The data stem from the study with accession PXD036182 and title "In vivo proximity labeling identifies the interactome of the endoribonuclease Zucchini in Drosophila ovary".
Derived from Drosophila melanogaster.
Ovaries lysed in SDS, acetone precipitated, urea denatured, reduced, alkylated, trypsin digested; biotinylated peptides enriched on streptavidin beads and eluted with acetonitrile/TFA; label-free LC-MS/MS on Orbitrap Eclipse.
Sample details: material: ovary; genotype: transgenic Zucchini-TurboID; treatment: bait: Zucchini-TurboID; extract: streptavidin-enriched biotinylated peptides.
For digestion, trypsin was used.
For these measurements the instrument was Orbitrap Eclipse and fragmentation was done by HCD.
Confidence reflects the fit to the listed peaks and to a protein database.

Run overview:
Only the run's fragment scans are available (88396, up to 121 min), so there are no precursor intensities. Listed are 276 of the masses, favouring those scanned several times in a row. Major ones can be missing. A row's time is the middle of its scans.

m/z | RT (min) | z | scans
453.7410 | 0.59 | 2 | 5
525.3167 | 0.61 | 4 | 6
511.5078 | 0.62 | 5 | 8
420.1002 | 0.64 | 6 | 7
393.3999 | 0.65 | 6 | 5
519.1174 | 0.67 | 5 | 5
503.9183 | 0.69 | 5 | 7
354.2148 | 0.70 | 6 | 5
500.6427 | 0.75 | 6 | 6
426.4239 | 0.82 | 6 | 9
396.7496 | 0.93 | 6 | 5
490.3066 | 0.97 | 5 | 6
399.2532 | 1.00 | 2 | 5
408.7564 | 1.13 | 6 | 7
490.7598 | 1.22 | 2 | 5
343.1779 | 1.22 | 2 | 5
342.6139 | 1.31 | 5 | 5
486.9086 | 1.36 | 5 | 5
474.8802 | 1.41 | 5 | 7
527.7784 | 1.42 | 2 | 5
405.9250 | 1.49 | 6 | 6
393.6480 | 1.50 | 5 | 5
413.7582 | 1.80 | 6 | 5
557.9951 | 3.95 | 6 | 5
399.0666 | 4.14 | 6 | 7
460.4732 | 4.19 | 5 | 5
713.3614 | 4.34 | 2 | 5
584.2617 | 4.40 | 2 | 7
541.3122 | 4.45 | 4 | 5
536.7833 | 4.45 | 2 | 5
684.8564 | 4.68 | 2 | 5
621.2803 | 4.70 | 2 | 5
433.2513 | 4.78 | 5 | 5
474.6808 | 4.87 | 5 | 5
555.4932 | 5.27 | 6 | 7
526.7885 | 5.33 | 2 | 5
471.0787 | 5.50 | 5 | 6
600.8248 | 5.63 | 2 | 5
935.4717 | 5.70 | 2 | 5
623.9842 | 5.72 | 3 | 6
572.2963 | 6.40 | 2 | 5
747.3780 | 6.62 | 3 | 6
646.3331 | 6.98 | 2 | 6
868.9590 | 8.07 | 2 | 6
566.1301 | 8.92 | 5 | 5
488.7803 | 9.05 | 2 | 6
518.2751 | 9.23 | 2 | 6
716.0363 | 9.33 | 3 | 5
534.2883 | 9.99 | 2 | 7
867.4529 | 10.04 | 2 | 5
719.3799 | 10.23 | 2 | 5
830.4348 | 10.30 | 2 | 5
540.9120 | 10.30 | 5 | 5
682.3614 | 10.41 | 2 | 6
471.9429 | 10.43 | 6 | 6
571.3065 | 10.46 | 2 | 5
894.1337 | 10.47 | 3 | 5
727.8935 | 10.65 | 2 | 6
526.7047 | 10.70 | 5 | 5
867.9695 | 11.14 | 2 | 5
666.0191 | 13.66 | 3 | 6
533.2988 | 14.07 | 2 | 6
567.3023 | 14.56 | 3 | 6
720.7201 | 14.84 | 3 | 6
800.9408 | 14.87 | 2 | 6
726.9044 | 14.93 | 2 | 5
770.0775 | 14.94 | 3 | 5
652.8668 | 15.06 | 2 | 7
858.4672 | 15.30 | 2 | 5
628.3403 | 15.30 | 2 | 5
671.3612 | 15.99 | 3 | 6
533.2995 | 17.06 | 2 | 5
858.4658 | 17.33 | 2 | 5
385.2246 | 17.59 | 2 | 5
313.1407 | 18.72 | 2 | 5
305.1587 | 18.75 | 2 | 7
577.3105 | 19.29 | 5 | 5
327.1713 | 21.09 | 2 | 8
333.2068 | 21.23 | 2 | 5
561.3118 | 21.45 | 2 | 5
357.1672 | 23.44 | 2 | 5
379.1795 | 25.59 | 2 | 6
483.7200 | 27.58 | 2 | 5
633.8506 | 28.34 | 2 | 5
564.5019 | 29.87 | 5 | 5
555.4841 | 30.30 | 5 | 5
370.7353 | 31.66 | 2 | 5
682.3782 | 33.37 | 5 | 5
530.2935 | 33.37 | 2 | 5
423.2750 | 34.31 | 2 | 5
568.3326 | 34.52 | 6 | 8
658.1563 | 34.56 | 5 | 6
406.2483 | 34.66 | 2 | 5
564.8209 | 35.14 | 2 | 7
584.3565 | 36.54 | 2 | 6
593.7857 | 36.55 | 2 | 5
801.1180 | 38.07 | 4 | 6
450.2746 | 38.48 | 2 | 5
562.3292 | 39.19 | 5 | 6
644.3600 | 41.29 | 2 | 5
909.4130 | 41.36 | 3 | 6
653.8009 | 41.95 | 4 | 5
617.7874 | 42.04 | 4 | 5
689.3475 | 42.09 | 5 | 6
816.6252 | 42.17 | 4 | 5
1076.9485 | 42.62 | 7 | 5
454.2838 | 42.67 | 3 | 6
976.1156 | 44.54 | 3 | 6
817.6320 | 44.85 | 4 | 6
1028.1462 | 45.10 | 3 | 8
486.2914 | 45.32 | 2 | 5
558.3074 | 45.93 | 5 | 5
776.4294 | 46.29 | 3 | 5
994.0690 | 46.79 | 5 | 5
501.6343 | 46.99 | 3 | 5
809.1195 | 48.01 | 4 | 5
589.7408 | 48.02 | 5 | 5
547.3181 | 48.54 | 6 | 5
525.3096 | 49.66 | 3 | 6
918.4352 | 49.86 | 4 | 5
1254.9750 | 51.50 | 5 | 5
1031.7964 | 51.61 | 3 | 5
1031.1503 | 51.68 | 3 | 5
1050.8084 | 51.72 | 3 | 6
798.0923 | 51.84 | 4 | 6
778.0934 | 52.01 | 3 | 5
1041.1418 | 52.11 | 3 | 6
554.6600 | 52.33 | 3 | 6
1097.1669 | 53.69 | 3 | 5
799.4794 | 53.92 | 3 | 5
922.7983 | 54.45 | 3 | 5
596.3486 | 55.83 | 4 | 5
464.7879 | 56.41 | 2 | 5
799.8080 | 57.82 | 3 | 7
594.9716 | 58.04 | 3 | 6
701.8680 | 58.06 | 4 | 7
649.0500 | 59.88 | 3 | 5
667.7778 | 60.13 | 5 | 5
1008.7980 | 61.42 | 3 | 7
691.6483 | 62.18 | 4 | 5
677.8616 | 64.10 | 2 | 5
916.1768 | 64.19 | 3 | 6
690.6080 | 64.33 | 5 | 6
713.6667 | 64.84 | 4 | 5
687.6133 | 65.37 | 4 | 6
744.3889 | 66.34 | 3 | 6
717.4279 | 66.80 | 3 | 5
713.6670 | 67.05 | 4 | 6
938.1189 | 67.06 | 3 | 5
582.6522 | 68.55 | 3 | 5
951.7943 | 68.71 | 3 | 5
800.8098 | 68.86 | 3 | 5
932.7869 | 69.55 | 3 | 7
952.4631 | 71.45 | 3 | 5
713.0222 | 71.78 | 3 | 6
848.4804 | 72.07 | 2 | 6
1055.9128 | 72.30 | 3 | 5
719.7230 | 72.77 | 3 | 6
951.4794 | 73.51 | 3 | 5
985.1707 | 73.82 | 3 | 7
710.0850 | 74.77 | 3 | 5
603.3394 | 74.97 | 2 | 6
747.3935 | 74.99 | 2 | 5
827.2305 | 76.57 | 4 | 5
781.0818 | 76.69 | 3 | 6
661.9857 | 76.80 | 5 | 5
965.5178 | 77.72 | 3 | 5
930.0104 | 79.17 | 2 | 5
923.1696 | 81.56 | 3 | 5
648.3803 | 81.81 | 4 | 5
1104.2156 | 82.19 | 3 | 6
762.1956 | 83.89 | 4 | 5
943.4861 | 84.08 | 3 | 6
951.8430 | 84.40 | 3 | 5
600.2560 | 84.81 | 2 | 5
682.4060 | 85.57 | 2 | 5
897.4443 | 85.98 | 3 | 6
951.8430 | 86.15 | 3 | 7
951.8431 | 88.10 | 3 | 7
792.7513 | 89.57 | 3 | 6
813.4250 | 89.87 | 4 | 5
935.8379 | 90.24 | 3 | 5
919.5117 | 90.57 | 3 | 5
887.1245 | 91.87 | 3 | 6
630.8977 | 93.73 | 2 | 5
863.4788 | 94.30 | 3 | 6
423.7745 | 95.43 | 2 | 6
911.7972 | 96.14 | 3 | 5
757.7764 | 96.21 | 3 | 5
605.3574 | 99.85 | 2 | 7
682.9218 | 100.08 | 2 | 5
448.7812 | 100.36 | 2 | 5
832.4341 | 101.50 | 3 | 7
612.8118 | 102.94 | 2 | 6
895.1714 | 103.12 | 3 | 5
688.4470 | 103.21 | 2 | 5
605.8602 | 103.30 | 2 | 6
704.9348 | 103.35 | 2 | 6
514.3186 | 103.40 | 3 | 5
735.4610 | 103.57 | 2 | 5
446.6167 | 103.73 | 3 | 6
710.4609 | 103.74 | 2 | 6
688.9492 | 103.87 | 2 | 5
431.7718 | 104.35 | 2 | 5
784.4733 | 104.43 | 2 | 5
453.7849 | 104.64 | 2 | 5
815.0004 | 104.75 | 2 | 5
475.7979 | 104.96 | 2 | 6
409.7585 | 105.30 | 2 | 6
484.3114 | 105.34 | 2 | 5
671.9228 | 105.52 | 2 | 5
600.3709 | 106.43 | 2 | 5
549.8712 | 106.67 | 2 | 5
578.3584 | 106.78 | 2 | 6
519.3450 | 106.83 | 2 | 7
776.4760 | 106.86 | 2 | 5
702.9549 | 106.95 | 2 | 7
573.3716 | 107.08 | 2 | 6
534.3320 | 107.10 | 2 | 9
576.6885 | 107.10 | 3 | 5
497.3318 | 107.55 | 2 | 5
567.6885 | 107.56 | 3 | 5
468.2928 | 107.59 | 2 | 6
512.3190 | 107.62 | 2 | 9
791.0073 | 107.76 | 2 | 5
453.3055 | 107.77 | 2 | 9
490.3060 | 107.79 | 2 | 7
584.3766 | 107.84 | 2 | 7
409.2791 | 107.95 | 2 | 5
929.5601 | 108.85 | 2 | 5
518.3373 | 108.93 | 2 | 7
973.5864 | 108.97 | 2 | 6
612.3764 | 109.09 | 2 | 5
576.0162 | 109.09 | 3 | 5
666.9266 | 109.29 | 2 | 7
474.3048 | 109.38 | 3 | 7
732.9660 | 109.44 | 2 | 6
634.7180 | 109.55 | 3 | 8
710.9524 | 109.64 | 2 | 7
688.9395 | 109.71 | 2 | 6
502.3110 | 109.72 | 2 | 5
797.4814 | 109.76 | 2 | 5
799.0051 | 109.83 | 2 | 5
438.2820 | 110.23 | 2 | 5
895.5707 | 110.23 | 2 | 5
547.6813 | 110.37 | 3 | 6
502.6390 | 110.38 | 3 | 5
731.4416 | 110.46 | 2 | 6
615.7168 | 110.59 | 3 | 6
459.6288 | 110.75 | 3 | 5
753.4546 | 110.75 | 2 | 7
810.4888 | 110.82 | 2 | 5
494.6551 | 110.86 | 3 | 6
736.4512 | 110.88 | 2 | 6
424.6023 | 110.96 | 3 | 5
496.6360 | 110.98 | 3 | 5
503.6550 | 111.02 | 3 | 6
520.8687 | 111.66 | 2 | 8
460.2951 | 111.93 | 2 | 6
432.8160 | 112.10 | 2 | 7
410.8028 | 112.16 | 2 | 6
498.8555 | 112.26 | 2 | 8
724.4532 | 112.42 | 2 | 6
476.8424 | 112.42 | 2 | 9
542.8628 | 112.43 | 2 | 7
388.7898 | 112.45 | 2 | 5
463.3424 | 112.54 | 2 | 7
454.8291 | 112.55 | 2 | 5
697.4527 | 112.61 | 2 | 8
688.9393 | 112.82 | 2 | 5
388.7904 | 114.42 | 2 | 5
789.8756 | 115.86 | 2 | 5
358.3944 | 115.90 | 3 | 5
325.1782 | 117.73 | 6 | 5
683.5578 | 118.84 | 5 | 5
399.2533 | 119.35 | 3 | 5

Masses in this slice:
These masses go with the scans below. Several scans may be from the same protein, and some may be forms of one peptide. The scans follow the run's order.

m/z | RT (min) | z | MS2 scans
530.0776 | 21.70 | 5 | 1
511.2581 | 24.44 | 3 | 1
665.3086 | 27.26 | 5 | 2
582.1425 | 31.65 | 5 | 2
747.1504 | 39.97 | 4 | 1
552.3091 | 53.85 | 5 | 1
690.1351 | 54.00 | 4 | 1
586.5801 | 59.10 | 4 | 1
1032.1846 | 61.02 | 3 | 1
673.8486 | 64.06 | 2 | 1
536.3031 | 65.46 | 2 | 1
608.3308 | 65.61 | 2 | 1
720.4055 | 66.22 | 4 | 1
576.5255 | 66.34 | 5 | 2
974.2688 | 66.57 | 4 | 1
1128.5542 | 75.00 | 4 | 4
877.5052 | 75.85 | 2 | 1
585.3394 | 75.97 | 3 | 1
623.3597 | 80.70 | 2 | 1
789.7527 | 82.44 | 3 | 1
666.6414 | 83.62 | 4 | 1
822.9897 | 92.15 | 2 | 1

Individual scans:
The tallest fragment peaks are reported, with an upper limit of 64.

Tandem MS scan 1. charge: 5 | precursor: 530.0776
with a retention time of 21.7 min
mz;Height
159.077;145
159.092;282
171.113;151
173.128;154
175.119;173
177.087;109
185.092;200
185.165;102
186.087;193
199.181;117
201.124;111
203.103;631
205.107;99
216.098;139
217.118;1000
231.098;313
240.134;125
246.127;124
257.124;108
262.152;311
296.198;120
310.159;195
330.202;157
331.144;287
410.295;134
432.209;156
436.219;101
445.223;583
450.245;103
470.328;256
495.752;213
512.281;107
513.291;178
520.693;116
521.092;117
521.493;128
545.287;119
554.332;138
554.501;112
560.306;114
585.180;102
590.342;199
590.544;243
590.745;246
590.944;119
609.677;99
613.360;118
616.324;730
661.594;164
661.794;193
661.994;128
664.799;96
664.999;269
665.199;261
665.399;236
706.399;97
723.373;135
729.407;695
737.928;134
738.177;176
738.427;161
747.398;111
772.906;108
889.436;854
Peptide call: not identified

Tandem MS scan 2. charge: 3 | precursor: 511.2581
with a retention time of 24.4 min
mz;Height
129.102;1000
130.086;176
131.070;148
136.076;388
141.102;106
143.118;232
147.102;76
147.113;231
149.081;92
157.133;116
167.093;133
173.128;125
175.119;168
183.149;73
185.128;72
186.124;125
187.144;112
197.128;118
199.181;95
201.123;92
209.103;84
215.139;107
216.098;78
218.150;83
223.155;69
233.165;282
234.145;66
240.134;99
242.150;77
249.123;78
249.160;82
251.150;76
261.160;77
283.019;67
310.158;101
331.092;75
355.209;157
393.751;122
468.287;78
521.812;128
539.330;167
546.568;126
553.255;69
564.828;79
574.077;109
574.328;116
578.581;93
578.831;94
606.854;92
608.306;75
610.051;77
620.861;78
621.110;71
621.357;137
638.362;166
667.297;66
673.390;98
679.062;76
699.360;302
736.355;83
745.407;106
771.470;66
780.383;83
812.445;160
Peptide call: not identified

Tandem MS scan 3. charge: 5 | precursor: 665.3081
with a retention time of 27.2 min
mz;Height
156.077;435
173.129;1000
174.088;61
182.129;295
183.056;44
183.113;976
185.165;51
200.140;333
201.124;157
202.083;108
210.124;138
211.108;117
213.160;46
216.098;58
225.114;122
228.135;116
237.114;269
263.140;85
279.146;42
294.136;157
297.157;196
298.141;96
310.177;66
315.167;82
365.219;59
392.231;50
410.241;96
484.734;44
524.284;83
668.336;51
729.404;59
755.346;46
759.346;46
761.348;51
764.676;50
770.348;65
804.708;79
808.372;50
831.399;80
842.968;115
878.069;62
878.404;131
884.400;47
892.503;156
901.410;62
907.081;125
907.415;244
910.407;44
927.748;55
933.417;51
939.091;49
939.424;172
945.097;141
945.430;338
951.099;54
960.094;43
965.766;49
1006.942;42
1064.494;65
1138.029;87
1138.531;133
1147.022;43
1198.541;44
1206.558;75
Peptide call: none found

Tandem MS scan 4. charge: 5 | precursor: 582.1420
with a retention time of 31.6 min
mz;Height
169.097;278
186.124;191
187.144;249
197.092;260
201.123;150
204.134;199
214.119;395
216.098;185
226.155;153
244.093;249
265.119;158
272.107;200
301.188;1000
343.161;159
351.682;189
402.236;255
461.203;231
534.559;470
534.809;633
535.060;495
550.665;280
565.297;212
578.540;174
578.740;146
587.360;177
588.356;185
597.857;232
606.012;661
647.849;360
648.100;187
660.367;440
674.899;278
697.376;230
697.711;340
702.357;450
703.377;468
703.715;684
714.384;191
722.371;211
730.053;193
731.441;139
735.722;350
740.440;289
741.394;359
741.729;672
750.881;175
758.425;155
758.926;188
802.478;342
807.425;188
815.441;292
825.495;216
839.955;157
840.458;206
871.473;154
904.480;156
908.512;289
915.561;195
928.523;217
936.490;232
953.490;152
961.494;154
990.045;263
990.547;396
Peptide call: EVDHAINLSKPKIIFASKITIDRVAK
Estimated confidence: 0.60
Source protein: Luciferin 4-monooxygenase (Dmel\CG6178, Q9VCC6), if the peptide is right
Annotated peaks:
201.12 a2
578.54 precursor-H2O^5+
578.74 precursor-NH3^5+
674.90 y12^2+
731.44 y13^2+
802.48 y7
915.56 y8
Probably co-isolated: VNEYGGQRLTFKLLHYTPGK/4 at m/z 581.07, with y2 204.13, b2 214.12, y3 301.19, b3 343.16, y4 402.24, y5 565.30, y6 702.36, y7 815.44, y8 928.52

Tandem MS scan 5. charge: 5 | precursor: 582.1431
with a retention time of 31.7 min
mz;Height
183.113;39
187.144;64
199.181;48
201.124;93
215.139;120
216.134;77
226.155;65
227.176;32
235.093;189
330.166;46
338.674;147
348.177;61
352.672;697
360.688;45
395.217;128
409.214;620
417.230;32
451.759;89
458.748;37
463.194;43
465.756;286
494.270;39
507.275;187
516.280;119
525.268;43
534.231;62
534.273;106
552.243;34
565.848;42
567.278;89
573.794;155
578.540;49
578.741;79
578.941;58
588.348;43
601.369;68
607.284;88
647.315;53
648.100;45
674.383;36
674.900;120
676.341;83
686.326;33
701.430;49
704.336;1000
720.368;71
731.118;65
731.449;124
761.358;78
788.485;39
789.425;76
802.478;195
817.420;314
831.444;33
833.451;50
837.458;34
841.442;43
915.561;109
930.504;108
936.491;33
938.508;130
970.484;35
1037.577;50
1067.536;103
Peptide call: EVDHAINLSKPKIIFASKITIDRVAK
Estimated confidence: 0.90
Source protein: Luciferin 4-monooxygenase (Dmel\CG6178, Q9VCC6)
Annotated peaks:
201.12 a2
463.19 b4-H2O
534.23 b5-H2O
552.24 b5
565.85 y10^2+
578.54 precursor-H2O^5+
578.74 precursor-NH3^5+
578.94 precursor-NH3^5+ iso1
588.35 y5
601.37 y11^2+
647.32 b6-H2O
674.90 y12^2+
701.43 y6
731.45 y13^2+
761.36 b7-H2O
802.48 y7
915.56 y8

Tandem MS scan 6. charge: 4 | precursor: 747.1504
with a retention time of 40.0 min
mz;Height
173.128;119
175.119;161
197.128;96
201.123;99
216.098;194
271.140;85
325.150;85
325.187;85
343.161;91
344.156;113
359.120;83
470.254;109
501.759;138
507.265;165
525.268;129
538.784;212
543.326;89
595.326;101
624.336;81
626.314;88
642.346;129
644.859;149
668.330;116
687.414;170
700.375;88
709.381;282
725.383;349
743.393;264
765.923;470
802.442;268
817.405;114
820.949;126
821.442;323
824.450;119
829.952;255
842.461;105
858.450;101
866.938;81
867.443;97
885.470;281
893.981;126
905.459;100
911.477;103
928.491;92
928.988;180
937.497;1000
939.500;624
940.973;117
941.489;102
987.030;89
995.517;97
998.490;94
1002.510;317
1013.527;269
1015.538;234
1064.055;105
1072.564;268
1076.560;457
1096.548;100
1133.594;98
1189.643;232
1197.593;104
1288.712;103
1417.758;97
Peptide call: VPSSASITVNGVSQQLEVLHHDNTVVVR
Estimated confidence: 0.95
Source protein: Glucosidase II subunit alpha (GCS2alpha, Q7KMM4)
Annotated peaks:
173.13 internal SI-CO
175.12 y1
197.13 b2
201.12 internal SI
216.10 internal SQ
271.14 internal VNG
343.16 internal PSSA
344.16 internal SQQ
470.25 y8^2+
538.78 y9^2+
595.33 y10^2+
624.34 b7-H2O
642.35 b7
644.86 y11^2+
687.41 y6
700.38 y12-H2O^2+
709.38 y12^2+
725.38 b8-H2O
743.39 b8
765.92 y13^2+
802.44 y7
820.95 y14-H2O^2+
821.44 y14-NH3^2+
824.45 b9-H2O
829.95 y14^2+
842.46 b9
885.47 y15-NH3^2+
893.98 y15^2+
928.49 y16-H2O^2+
928.99 y16-NH3^2+
937.50 y16^2+
939.50 y8
987.03 y17^2+
995.52 b11-H2O
1013.53 b11
1015.54 y18^2+
1064.06 y19-NH3^2+
1072.56 y19^2+
1076.56 y9
1189.64 y10
1288.71 y11
1417.76 y12
Probably co-isolated: GDADFVDAIHTSTFAM[Oxidation]GTPIR/3 at m/z 746.69, with b4 359.12, y5 543.33, y10 1096.55, y11 1197.59

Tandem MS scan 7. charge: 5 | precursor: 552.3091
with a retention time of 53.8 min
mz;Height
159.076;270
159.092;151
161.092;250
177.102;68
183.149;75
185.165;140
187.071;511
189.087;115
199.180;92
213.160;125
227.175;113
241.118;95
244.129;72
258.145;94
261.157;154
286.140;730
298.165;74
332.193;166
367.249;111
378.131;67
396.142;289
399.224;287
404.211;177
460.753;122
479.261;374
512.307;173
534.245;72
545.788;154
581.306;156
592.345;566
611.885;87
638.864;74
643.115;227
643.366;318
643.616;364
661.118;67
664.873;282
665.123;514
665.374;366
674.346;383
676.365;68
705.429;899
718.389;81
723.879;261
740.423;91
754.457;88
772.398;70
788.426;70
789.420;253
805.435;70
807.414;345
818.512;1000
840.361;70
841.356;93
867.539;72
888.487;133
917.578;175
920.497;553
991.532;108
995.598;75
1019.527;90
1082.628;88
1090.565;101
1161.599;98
Peptide call: TSGNLRLLLNTKVWAAMVAERASQK
Estimated confidence: 0.90
Source protein: LD02979p (RanBP3, Q9VCI7)
Annotated peaks:
159.09 imm W
161.09 a2
189.09 b2
258.15 y2-NH3
545.79 y10^2+
581.31 y11^2+
592.35 b11^2+
674.35 y12^2+
718.39 y6
723.88 y13^2+
772.40 y7-NH3
789.42 y7
888.49 y8
1019.53 y9
1082.63 b10
1090.57 y10
1161.60 y11
Probably co-isolated: DAVLLIFANK/2 at m/z 552.33, with b2 187.07, y2 261.16, b3 286.14, y3 332.19, b4 399.22, y4 479.26, b5 512.31, y6 705.43, y7 818.51, y8 917.58

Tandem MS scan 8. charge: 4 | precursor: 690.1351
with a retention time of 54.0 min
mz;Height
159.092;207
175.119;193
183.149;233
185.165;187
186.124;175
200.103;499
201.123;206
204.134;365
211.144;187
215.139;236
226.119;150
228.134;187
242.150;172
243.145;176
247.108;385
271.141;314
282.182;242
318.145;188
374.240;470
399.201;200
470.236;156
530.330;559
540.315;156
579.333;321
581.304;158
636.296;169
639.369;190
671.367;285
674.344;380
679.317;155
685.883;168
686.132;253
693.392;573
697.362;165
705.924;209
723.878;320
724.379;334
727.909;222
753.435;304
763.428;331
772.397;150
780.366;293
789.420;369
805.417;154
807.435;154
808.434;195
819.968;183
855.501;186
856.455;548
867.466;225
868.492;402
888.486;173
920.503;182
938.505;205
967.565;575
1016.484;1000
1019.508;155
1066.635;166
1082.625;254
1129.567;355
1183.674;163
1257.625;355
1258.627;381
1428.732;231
Same neutral mass as scan 7, at another charge and at about the same time. The peaks in common include that scan's b10, y7, y8, y11^2+, y12^2+ and y13^2+.
Peptide call: TSGNLRLLLNTKVWAAMVAERASQK
Estimated confidence: 0.90
Source protein: LD02979p (RanBP3, Q9VCI7)
Annotated peaks:
159.09 imm W
581.30 y11^2+
674.34 y12^2+
685.88 precursor-NH3^4+
686.13 precursor-NH3^4+ iso1
705.92 b13^2+
723.88 y13^2+
724.38 y13^2+ iso1
772.40 y7-NH3
789.42 y7
855.50 b8
888.49 y8
1082.63 b10
1183.67 b11
1428.73 y13-H2O

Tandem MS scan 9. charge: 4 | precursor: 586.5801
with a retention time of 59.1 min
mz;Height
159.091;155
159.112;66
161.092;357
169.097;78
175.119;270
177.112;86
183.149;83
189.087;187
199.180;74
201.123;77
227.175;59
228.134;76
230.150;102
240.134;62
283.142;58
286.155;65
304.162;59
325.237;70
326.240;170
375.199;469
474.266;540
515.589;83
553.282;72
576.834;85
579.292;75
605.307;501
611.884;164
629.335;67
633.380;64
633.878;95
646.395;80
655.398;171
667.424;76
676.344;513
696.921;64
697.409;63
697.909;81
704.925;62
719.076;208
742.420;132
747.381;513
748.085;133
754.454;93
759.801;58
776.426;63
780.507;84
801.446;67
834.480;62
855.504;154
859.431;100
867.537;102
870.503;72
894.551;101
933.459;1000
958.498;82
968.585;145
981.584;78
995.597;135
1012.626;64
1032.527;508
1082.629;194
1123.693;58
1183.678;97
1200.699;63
Relative to scan 7, this peptide measures about 414.22 Da lighter. Shared peaks include that scan's b2 and b10. Moved by the same mass: scan 7's y7 to 375.20 (y3 here), y8 to 474.27 (y4 here), y9 to 605.31 (y5 here), y10 to 676.34 (y6 here), y11 to 747.38 (y7 here).
Peptide call: TSGNLRLLLNTKVWAAMVAER
Estimated confidence: 0.99
Source protein: LD02979p (RanBP3, Q9VCI7)
Annotated peaks:
159.09 imm W
161.09 a2
175.12 y1
189.09 b2
199.18 internal LL-CO
227.18 internal LL
228.13 internal NL
230.15 internal TK
286.16 internal VW
304.16 y2
375.20 y3
474.27 y4
605.31 y5
629.34 b6
676.34 y6
696.92 b13-H2O^2+
697.41 b13-NH3^2+
697.91 b13-NH3^2+ iso1
719.08 y19^3+
742.42 b7
747.38 y7
748.09 y20^3+
801.45 y14^2+
834.48 b15^2+
855.50 b8
933.46 y8
968.59 b9
1032.53 y9
1082.63 b10
1183.68 b11

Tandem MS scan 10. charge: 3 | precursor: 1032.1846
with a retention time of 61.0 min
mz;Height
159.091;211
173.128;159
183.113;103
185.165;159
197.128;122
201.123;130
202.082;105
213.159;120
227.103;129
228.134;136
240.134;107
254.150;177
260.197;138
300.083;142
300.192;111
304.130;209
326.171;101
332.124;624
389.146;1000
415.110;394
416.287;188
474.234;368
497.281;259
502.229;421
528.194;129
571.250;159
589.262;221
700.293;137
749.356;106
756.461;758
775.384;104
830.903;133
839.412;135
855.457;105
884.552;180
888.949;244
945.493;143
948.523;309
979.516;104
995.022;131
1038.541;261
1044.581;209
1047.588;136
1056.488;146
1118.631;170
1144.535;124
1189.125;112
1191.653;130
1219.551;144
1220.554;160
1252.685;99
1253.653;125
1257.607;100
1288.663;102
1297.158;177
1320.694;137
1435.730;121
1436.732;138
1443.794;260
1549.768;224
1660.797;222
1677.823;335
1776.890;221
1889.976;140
Peptide call: [Gln->pyro-Glu]-QGYGLSESTLSVLVQNDEFC[Carbamidomethyl]KPGSVGVLK
Estimated confidence: 0.99
Source protein: Luciferin 4-monooxygenase (Dmel\CG6178, Q9VCC6)
Annotated peaks:
173.13 internal LS-CO
183.11 internal LS-H2O
185.17 internal VL-CO
201.12 internal LS
213.16 internal VL
228.13 internal VQ
260.20 y2
300.19 internal LSV
304.13 a3
332.12 b3
389.15 b4
416.29 y4
474.23 a5
502.23 b5
571.25 b6-H2O
589.26 b6
700.29 b7-H2O
756.46 y8
775.38 y14^2+
830.90 y15-NH3^2+
839.41 y15^2+
884.55 y9
888.95 y16^2+
945.49 y17^2+
995.02 y18^2+
1038.54 y19^2+
1044.58 y10
1189.13 y22^2+
1191.65 y11
1253.65 y23^2+
1297.16 y24^2+
1320.69 y12
1435.73 y13
1436.73 y13 iso1
1549.77 y14
1660.80 y15-NH3
1677.82 y15
1776.89 y16
1889.98 y17

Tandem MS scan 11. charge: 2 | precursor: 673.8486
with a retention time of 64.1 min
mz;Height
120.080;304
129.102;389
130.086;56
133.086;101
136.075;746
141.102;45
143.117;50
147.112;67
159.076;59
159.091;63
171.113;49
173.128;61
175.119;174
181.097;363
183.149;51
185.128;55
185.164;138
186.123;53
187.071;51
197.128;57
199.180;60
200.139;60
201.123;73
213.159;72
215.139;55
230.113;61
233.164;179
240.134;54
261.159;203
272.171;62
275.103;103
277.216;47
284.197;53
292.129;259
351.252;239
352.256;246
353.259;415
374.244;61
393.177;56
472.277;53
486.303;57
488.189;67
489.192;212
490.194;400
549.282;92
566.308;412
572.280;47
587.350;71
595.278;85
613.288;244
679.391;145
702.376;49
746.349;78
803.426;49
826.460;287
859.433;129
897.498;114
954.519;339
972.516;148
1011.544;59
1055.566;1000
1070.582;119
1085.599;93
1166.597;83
Peptide call: YQTGAFLPFFR
Estimated confidence: 0.99
Source protein: Glucosidase II subunit alpha (GCS2alpha, Q7KMM4)
Annotated peaks:
120.08 imm F
136.08 imm Y
159.08 internal TG
175.12 y1
230.11 internal QT
233.16 internal FL-CO
261.16 internal FL
275.10 b2-NH3
292.13 b2
393.18 b3
549.28 y4-NH3
566.31 y4
679.39 y5
826.46 y6
897.50 y7
954.52 y8
1055.57 y9
1166.60 y10-NH3

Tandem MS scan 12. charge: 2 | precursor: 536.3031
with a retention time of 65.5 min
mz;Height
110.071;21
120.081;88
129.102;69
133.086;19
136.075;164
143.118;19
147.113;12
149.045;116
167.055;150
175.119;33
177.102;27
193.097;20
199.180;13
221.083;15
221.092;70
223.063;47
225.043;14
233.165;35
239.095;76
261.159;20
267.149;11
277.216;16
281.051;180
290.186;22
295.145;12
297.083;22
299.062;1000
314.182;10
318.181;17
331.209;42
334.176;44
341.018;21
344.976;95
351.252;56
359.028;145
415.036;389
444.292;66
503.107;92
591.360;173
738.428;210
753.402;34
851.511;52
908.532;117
Peptide call: YGLFFLGVR
Estimated confidence: 0.99
Source protein: GEO13367p1 (Tom6, Q6IGW6)
Annotated peaks:
120.08 imm F
136.08 imm Y
175.12 y1
193.10 a2
221.09 b2
314.18 y3-NH3
318.18 internal GLF
331.21 y3
334.18 b3
444.29 y4
591.36 y5
738.43 y6
851.51 y7
908.53 y8

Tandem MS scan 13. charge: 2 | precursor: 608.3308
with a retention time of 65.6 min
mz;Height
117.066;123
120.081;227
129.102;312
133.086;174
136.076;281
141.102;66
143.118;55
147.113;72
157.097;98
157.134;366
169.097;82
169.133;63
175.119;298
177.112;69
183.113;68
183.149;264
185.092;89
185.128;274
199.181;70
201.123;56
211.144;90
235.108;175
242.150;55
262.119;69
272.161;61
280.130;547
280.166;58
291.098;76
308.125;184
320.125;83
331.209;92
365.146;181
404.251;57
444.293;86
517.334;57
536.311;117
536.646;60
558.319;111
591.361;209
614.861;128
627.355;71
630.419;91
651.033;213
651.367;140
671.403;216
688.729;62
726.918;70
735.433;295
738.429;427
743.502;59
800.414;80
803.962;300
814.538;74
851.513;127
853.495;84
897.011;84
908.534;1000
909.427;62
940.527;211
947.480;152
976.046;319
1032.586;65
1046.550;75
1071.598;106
Against scan 12, this peptide measures about 144.06 Da heavier. Recurring here: scan 12's y1, y3, y4, y5, y6, y7 and y8. Moved by the same mass: that scan's b2 to 365.15 (b3 here).
Peptide call: [Carbamidomethyl]-SYGLFFLGVR
Estimated confidence: 0.75
Source protein: GEO13367p1 (Tom6, Q6IGW6), if the peptide is right
Annotated peaks:
117.07 a1
120.08 imm F
129.10 internal GV-CO
136.08 imm Y
157.10 internal GV
175.12 y1
280.13 a2
308.13 b2
331.21 y3
365.15 b3
444.29 y4
591.36 y5
738.43 y6
851.51 y7
908.53 y8
1071.60 y9

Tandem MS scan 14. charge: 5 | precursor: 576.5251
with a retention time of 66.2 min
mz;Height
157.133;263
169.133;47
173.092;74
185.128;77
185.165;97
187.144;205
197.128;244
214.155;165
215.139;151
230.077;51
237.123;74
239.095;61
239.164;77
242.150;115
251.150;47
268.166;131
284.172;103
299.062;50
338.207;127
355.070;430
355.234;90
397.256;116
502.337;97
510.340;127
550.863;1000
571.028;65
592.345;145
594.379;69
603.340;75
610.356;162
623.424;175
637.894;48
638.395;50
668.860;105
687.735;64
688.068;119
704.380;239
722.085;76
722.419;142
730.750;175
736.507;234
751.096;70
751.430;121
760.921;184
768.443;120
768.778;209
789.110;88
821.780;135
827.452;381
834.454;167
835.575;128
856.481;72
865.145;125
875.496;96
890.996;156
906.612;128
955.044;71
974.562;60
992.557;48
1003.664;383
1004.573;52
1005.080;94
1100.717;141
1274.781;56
Peptide call: LTAIDNSGVVKIFLAMGRPADIAQLHK
Estimated confidence: 0.99
Source protein: LD02979p (RanBP3, Q9VCI7)
Annotated peaks:
187.14 a2
197.13 b2-H2O
215.14 b2
268.17 b3-H2O
284.17 y2
397.26 y3
502.34 internal KIFL
603.34 y11^2+
668.86 y12^2+
704.38 y13^2+
722.09 y20^3+
722.42 y20^3+ iso1
751.10 y21^3+
751.43 y21^3+ iso1
760.92 y14^2+
789.11 y22^3+
827.45 y23^3+
834.45 y15^2+
865.15 y24^3+
891.00 y16^2+
955.04 y17^2+
992.56 y9
1004.57 y18^2+
1005.08 y18^2+ iso1
Probably co-isolated: QLLVSSPPAVLILHLK/3 at m/z 576.70, with b2 242.15, b3 355.23, y4 510.34, y5 623.42, y6 736.51, y7 835.58, y8 906.61, y9 1003.66, y10 1100.72, y12 1274.78

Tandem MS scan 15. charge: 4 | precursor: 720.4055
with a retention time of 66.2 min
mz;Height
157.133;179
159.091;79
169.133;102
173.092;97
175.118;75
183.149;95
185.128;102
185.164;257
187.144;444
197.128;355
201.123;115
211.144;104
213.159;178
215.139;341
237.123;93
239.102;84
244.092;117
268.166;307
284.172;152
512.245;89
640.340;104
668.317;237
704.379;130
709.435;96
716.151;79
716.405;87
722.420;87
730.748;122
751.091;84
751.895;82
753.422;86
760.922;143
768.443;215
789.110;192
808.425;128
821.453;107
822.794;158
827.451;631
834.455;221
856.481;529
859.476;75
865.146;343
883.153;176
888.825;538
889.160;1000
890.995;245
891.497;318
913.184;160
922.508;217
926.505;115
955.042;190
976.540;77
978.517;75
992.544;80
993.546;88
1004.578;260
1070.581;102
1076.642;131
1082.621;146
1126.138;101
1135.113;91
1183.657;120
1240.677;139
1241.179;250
The same neutral mass as scan 14, in a different charge state and at about the same time. Shared peaks include scan 14's y15^2+, y16^2+, y17^2+, y18^2+, y21^3+, y22^3+, y23^3+ and y24^3+.
Peptide call: LTAIDNSGVVKIFLAMGRPADIAQLHK
Estimated confidence: 0.99
Source protein: LD02979p (RanBP3, Q9VCI7)
Annotated peaks:
157.13 internal AI-CO
173.09 internal TA
185.13 internal AI
187.14 a2
197.13 b2-H2O
215.14 b2
268.17 b3-H2O
284.17 y2
704.38 y13^2+
709.44 y6
716.15 precursor-NH3^4+
716.41 precursor-NH3^4+ iso1
751.09 y21^3+
760.92 y14^2+
789.11 y22^3+
827.45 y23^3+
834.46 y15^2+
865.15 y24^3+
888.83 y25^3+
889.16 y25^3+ iso1
891.00 y16^2+
891.50 y16^2+ iso1
922.51 y26^3+
955.04 y17^2+
992.54 y9
993.55 y9 iso1
1004.58 y18^2+
1082.62 y20^2+
1126.14 y21^2+
1240.68 y23^2+
1241.18 y23^2+ iso1

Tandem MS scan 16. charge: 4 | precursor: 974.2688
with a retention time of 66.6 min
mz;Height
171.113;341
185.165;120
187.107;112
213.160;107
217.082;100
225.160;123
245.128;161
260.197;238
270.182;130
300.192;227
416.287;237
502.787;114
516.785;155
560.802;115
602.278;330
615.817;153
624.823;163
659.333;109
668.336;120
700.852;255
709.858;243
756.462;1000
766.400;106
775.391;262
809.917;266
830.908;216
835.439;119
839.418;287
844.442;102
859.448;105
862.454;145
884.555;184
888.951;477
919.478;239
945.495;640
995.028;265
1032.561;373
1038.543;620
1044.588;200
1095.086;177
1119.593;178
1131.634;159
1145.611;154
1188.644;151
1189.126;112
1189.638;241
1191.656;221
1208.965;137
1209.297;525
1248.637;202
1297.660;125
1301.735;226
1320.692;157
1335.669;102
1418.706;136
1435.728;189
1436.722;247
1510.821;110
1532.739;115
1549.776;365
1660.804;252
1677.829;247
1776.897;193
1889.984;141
Relative to scan 10, this peptide measures about 799.51 Da heavier. Recurring here: that scan's y15^2+, y16, y16^2+, y17, y17^2+, y18^2+, y19^2+ and y22^2+. Shifted by that mass: that scan's b3 to 1131.63 (b10 here), b4 to 1188.64 (b11 here), b5 to 1301.74 (b12 here).
Peptide call: IGVPFIRQGYGLSESTLSVLVQNDEFC[Carbamidomethyl]KPGSVGVLK
Estimated confidence: 0.99
Source protein: Luciferin 4-monooxygenase (Dmel\CG6178, Q9VCC6)
Annotated peaks:
171.11 b2
185.17 internal VL-CO
187.11 internal SV
213.16 internal VL
217.08 internal SE
245.13 internal PF
260.20 y2
270.18 b3
300.19 internal LSV
416.29 y4
709.86 y13-NH3^2+
756.46 y8
775.39 y14^2+
830.91 y15-NH3^2+
839.42 y15^2+
844.44 b16-H2O^2+
884.56 y9
888.95 y16^2+
945.50 y17^2+
995.03 y18^2+
1038.54 y19^2+
1044.59 y10
1095.09 y20^2+
1131.63 b10
1145.61 y21^2+
1188.64 b11
1189.13 y22^2+
1191.66 y11
1208.97 y33^3+
1209.30 y33^3+ iso1
1301.74 b12
1320.69 y12
1418.71 y13-NH3
1435.73 y13
1436.72 y13 iso1
1532.74 y14-NH3
1549.78 y14
1660.80 y15-NH3
1677.83 y15
1776.90 y16
1889.98 y17

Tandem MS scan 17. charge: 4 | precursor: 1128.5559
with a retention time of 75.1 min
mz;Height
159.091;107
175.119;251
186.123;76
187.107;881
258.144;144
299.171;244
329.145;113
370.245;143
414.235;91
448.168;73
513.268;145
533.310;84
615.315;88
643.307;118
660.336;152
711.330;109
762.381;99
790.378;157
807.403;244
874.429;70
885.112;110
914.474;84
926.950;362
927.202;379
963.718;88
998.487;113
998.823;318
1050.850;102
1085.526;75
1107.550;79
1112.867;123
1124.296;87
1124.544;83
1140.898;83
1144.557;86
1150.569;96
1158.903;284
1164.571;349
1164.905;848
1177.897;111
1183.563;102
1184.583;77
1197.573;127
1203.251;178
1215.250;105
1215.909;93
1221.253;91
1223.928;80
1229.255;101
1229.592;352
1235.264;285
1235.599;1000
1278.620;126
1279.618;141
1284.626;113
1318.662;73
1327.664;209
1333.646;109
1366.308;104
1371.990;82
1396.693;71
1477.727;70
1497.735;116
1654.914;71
Peptide call: none found

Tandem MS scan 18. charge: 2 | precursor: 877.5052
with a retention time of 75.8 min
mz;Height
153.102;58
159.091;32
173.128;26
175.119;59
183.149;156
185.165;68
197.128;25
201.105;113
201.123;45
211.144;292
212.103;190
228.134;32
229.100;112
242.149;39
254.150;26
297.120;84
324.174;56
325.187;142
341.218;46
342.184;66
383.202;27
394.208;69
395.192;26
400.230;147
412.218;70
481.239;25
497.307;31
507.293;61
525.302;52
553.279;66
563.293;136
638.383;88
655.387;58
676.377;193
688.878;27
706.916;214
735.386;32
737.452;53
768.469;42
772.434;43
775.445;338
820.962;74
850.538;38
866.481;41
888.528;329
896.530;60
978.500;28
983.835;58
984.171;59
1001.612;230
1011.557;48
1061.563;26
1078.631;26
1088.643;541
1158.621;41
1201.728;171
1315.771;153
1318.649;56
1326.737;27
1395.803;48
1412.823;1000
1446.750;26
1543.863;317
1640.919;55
Peptide call: IPMPNLSLIVLYGPAR
Estimated confidence: 0.99
Source protein: LD42289p (CG4036, Q8MR16)
Annotated peaks:
173.13 internal LS-CO
175.12 y1
183.15 a2
201.11 internal PM-CO
201.12 internal LS
211.14 b2
212.10 internal PN
228.13 internal NL
229.10 internal PM
324.17 b3-H2O
325.19 internal PNL
342.18 b3
383.20 y4-NH3
400.23 y4
412.22 internal PNLS
525.30 internal PNLSL
553.28 b5
563.29 y5
638.38 internal PNLSLI
676.38 y6
706.92 y13^2+
735.39 b7-H2O
772.43 y14^2+
775.45 y7
820.96 y15^2+
866.48 b8
888.53 y8
1001.61 y9
1078.63 b10
1088.64 y10
1201.73 y11
1315.77 y12
1395.80 y13-NH3
1412.82 y13
1543.86 y14
1640.92 y15
Probably co-isolated: VIQLETAVGAAMKC[Carbamidomethyl]FDGAIGINVPR/3 at m/z 877.46, with b3 341.22, y6 655.39, y7 768.47, y9 896.53, y10 1011.56, y11 1158.62, y12 1318.65, y13 1446.75

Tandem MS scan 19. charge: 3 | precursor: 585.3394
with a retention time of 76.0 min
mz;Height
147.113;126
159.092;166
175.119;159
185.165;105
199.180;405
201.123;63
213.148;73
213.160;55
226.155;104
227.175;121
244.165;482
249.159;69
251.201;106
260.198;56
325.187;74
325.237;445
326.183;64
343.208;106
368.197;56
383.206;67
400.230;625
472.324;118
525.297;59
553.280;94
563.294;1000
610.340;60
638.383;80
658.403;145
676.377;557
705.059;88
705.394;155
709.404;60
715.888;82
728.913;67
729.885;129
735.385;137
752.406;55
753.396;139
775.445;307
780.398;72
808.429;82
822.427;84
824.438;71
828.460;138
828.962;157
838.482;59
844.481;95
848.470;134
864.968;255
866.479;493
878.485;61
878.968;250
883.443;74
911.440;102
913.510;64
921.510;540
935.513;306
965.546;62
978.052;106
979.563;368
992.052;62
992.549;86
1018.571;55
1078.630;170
The same neutral mass as scan 18, in a different charge state and at about the same time. Recurring here: that scan's b5, b8, b10, y1, y4, y5, y6 and y7.
Peptide call: IPMPNLSLIVLYGPAR
Estimated confidence: 0.99
Source protein: LD42289p (CG4036, Q8MR16)
Annotated peaks:
175.12 y1
185.17 internal IV-CO
199.18 internal LI-CO
201.12 internal LS
213.16 internal IV
227.18 internal LI
325.19 internal PNL
326.18 y3-NH3
343.21 y3
383.21 y4-NH3
400.23 y4
553.28 b5
563.29 y5
638.38 internal PNLSLI
676.38 y6
735.39 b7-H2O
753.40 b7
775.45 y7
838.48 a8
848.47 b8-H2O
866.48 b8
979.56 b9
1078.63 b10

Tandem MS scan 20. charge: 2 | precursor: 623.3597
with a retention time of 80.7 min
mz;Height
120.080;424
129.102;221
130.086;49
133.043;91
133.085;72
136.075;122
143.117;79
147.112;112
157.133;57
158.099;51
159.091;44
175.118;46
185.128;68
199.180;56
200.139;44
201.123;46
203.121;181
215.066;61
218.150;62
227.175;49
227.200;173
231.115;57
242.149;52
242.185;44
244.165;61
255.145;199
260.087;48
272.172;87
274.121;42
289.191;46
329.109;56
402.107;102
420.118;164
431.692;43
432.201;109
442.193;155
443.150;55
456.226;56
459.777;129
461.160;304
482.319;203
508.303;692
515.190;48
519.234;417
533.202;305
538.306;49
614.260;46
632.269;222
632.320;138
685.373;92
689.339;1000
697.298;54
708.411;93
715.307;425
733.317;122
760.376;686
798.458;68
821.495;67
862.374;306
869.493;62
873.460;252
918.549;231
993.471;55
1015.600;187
Peptide call: MVPPLMVFLAK
Estimated confidence: 0.99
Source protein: Luciferin 4-monooxygenase (Dmel\CG6178, Q9VCC6)
Annotated peaks:
120.08 imm F
129.10 y1-H2O
130.09 y1-NH3
147.11 y1
200.14 y2-H2O
201.12 y2-NH3
203.12 a2
218.15 y2
231.12 b2
289.19 y5^2+
459.78 y8^2+
508.30 y9^2+
538.31 b5
685.37 internal PPLMVF
708.41 y6
821.50 y7
918.55 y8
1015.60 y9

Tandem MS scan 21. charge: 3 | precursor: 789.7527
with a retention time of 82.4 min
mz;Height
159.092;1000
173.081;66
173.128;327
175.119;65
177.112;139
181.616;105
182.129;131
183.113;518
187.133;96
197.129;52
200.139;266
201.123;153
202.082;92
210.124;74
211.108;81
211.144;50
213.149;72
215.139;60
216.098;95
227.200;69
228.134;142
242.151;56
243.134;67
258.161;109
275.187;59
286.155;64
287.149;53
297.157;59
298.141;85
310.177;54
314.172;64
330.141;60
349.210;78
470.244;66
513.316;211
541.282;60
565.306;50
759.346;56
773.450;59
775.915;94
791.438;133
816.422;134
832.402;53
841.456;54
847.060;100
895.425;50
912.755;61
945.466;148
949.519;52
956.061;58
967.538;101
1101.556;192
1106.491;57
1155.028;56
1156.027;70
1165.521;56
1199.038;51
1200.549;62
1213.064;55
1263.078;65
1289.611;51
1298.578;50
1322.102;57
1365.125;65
Peptide call: ELALPC[Carbamidomethyl]LVALWGVESSEPLQR
Estimated confidence: 0.90
Source protein: Telomere-associated protein RIF1 (Rif1, Q9XZ34)
Annotated peaks:
159.09 imm W
175.12 y1
215.14 a2
243.13 b2
314.17 b3
470.24 internal PC[Carbamidomethyl]LV
513.32 y4
541.28 internal PC[Carbamidomethyl]LVA
816.42 y7
945.47 y8
949.52 b9-H2O
967.54 b9
1101.56 y10

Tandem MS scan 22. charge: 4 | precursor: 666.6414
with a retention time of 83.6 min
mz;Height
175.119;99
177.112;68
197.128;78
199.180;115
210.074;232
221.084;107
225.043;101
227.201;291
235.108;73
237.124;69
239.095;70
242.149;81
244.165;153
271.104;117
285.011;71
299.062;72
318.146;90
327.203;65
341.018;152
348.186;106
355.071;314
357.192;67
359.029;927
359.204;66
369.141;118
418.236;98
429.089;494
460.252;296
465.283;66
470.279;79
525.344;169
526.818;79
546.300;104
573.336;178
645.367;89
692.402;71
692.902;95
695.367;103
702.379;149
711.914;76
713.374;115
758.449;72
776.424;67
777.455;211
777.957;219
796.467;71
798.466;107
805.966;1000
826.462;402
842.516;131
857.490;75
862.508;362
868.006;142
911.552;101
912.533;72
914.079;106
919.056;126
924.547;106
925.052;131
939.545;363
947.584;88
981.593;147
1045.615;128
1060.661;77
Peptide call: LRPQMSILLGGLARLDLLEITSPR with an M+1 precursor
Estimated confidence: 0.99
Source protein: RE23670p (Dmel\CG10914, Q8SZ15)
Annotated peaks:
175.12 y1
242.15 internal GLA
348.19 b6-H2O^2+
357.19 b6^2+
359.20 y3
460.25 y4
470.28 b8^2+
526.82 b9^2+
573.34 y5
692.40 y12^2+
692.90 y12^2+ iso1
695.37 b6-H2O
702.38 y6
713.37 b6
777.46 y14^2+
777.96 y14^2+ iso1
798.47 y22^3+
805.97 y15^2+
826.46 b7
862.51 y16^2+
868.01 b16^2+
911.55 a8
919.06 y17^2+
924.55 b17^2+
925.05 b17^2+ iso1
939.55 b8
1045.62 b19^2+

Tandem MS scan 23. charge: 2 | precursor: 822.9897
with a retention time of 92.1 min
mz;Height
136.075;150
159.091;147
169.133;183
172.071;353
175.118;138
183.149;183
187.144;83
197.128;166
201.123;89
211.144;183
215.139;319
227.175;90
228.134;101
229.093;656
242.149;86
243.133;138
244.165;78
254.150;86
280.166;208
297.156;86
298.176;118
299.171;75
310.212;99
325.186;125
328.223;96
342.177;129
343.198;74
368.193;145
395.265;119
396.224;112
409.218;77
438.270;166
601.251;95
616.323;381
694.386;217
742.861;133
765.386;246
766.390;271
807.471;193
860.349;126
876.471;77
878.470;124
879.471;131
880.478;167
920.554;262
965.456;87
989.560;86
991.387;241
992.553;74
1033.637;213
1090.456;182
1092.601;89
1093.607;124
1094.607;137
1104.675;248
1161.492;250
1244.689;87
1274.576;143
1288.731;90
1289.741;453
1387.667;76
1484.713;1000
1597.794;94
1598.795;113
Peptide call: ELLGQALLLSLAFTR
Estimated confidence: 0.98
Source protein: RE67859p (Dmel\CG14450, Q9VNR9)
Annotated peaks:
175.12 y1
215.14 a2
243.13 b2
299.17 internal LGQ
328.22 a3
694.39 y6
807.47 y7
920.55 y8
1033.64 y9
1104.68 y10
Probably co-isolated: WTAIAALQYGVPVTLIGEAVFSR/3 at m/z 821.45, with y3 409.22, y7 765.39, y8 878.47, y10 1092.60, y12 1288.73

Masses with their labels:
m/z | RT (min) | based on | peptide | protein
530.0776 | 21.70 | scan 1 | unlabelled | -
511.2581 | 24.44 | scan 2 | unlabelled | -
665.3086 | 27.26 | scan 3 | unlabelled | -
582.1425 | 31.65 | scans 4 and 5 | EVDHAINLSKPKIIFASKITIDRVAK | Luciferin 4-monooxygenase (Q9VCC6)
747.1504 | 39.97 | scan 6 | VPSSASITVNGVSQQLEVLHHDNTVVVR | GCS2alpha
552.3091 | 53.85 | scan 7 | TSGNLRLLLNTKVWAAMVAERASQK | RanBP3
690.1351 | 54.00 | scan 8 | TSGNLRLLLNTKVWAAMVAERASQK | RanBP3
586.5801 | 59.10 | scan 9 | TSGNLRLLLNTKVWAAMVAER | RanBP3
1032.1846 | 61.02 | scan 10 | [Gln->pyro-Glu]-QGYGLSESTLSVLVQNDEFC[Carbamidomethyl]KPGSVGVLK | Luciferin 4-monooxygenase (Q9VCC6)
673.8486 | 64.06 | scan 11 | YQTGAFLPFFR | GCS2alpha
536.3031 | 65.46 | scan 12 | YGLFFLGVR | Tom6
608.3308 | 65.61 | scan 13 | [Carbamidomethyl]-SYGLFFLGVR (uncertain) | Tom6, if the peptide is right
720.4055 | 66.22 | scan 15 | LTAIDNSGVVKIFLAMGRPADIAQLHK | RanBP3
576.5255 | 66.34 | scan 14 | LTAIDNSGVVKIFLAMGRPADIAQLHK | RanBP3
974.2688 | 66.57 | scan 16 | IGVPFIRQGYGLSESTLSVLVQNDEFC[Carbamidomethyl]KPGSVGVLK | Luciferin 4-monooxygenase (Q9VCC6)
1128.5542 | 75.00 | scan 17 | unlabelled | -
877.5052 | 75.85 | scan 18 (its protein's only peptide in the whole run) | IPMPNLSLIVLYGPAR | LD42289p (Q8MR16) (rests on one peptide)
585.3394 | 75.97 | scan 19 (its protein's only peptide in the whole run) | IPMPNLSLIVLYGPAR | LD42289p (Q8MR16) (rests on one peptide)
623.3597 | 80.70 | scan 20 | MVPPLMVFLAK | Luciferin 4-monooxygenase (Q9VCC6)
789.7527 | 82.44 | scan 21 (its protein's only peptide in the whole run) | ELALPC[Carbamidomethyl]LVALWGVESSEPLQR | Rif1 (rests on one peptide)
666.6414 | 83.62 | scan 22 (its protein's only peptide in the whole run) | LRPQMSILLGGLARLDLLEITSPR with an M+1 precursor | RE23670p (Q8SZ15) (rests on one peptide)
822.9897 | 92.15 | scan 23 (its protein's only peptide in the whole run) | ELLGQALLLSLAFTR | RE67859p (Q9VNR9) (rests on one peptide)

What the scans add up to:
- Scans 5, 10, 16 and 20: 4 peptides of Luciferin 4-monooxygenase (Dmel\CG6178, Q9VCC6). These scans cover residues 115-140, 286-296 and 330-365 of its 544 residues. Scan 4 may belong here too.
- Scans 6 and 11: 2 peptides of Glucosidase II subunit alpha (GCS2alpha, Q7KMM4). These scans cover residues 641-651 and 880-907 of its 924 residues.
- Scans 7, 8, 9, 14 and 15: 3 peptides of LD02979p (RanBP3, Q9VCI7). These scans cover residues 292-316 and 320-346 of its 449 residues.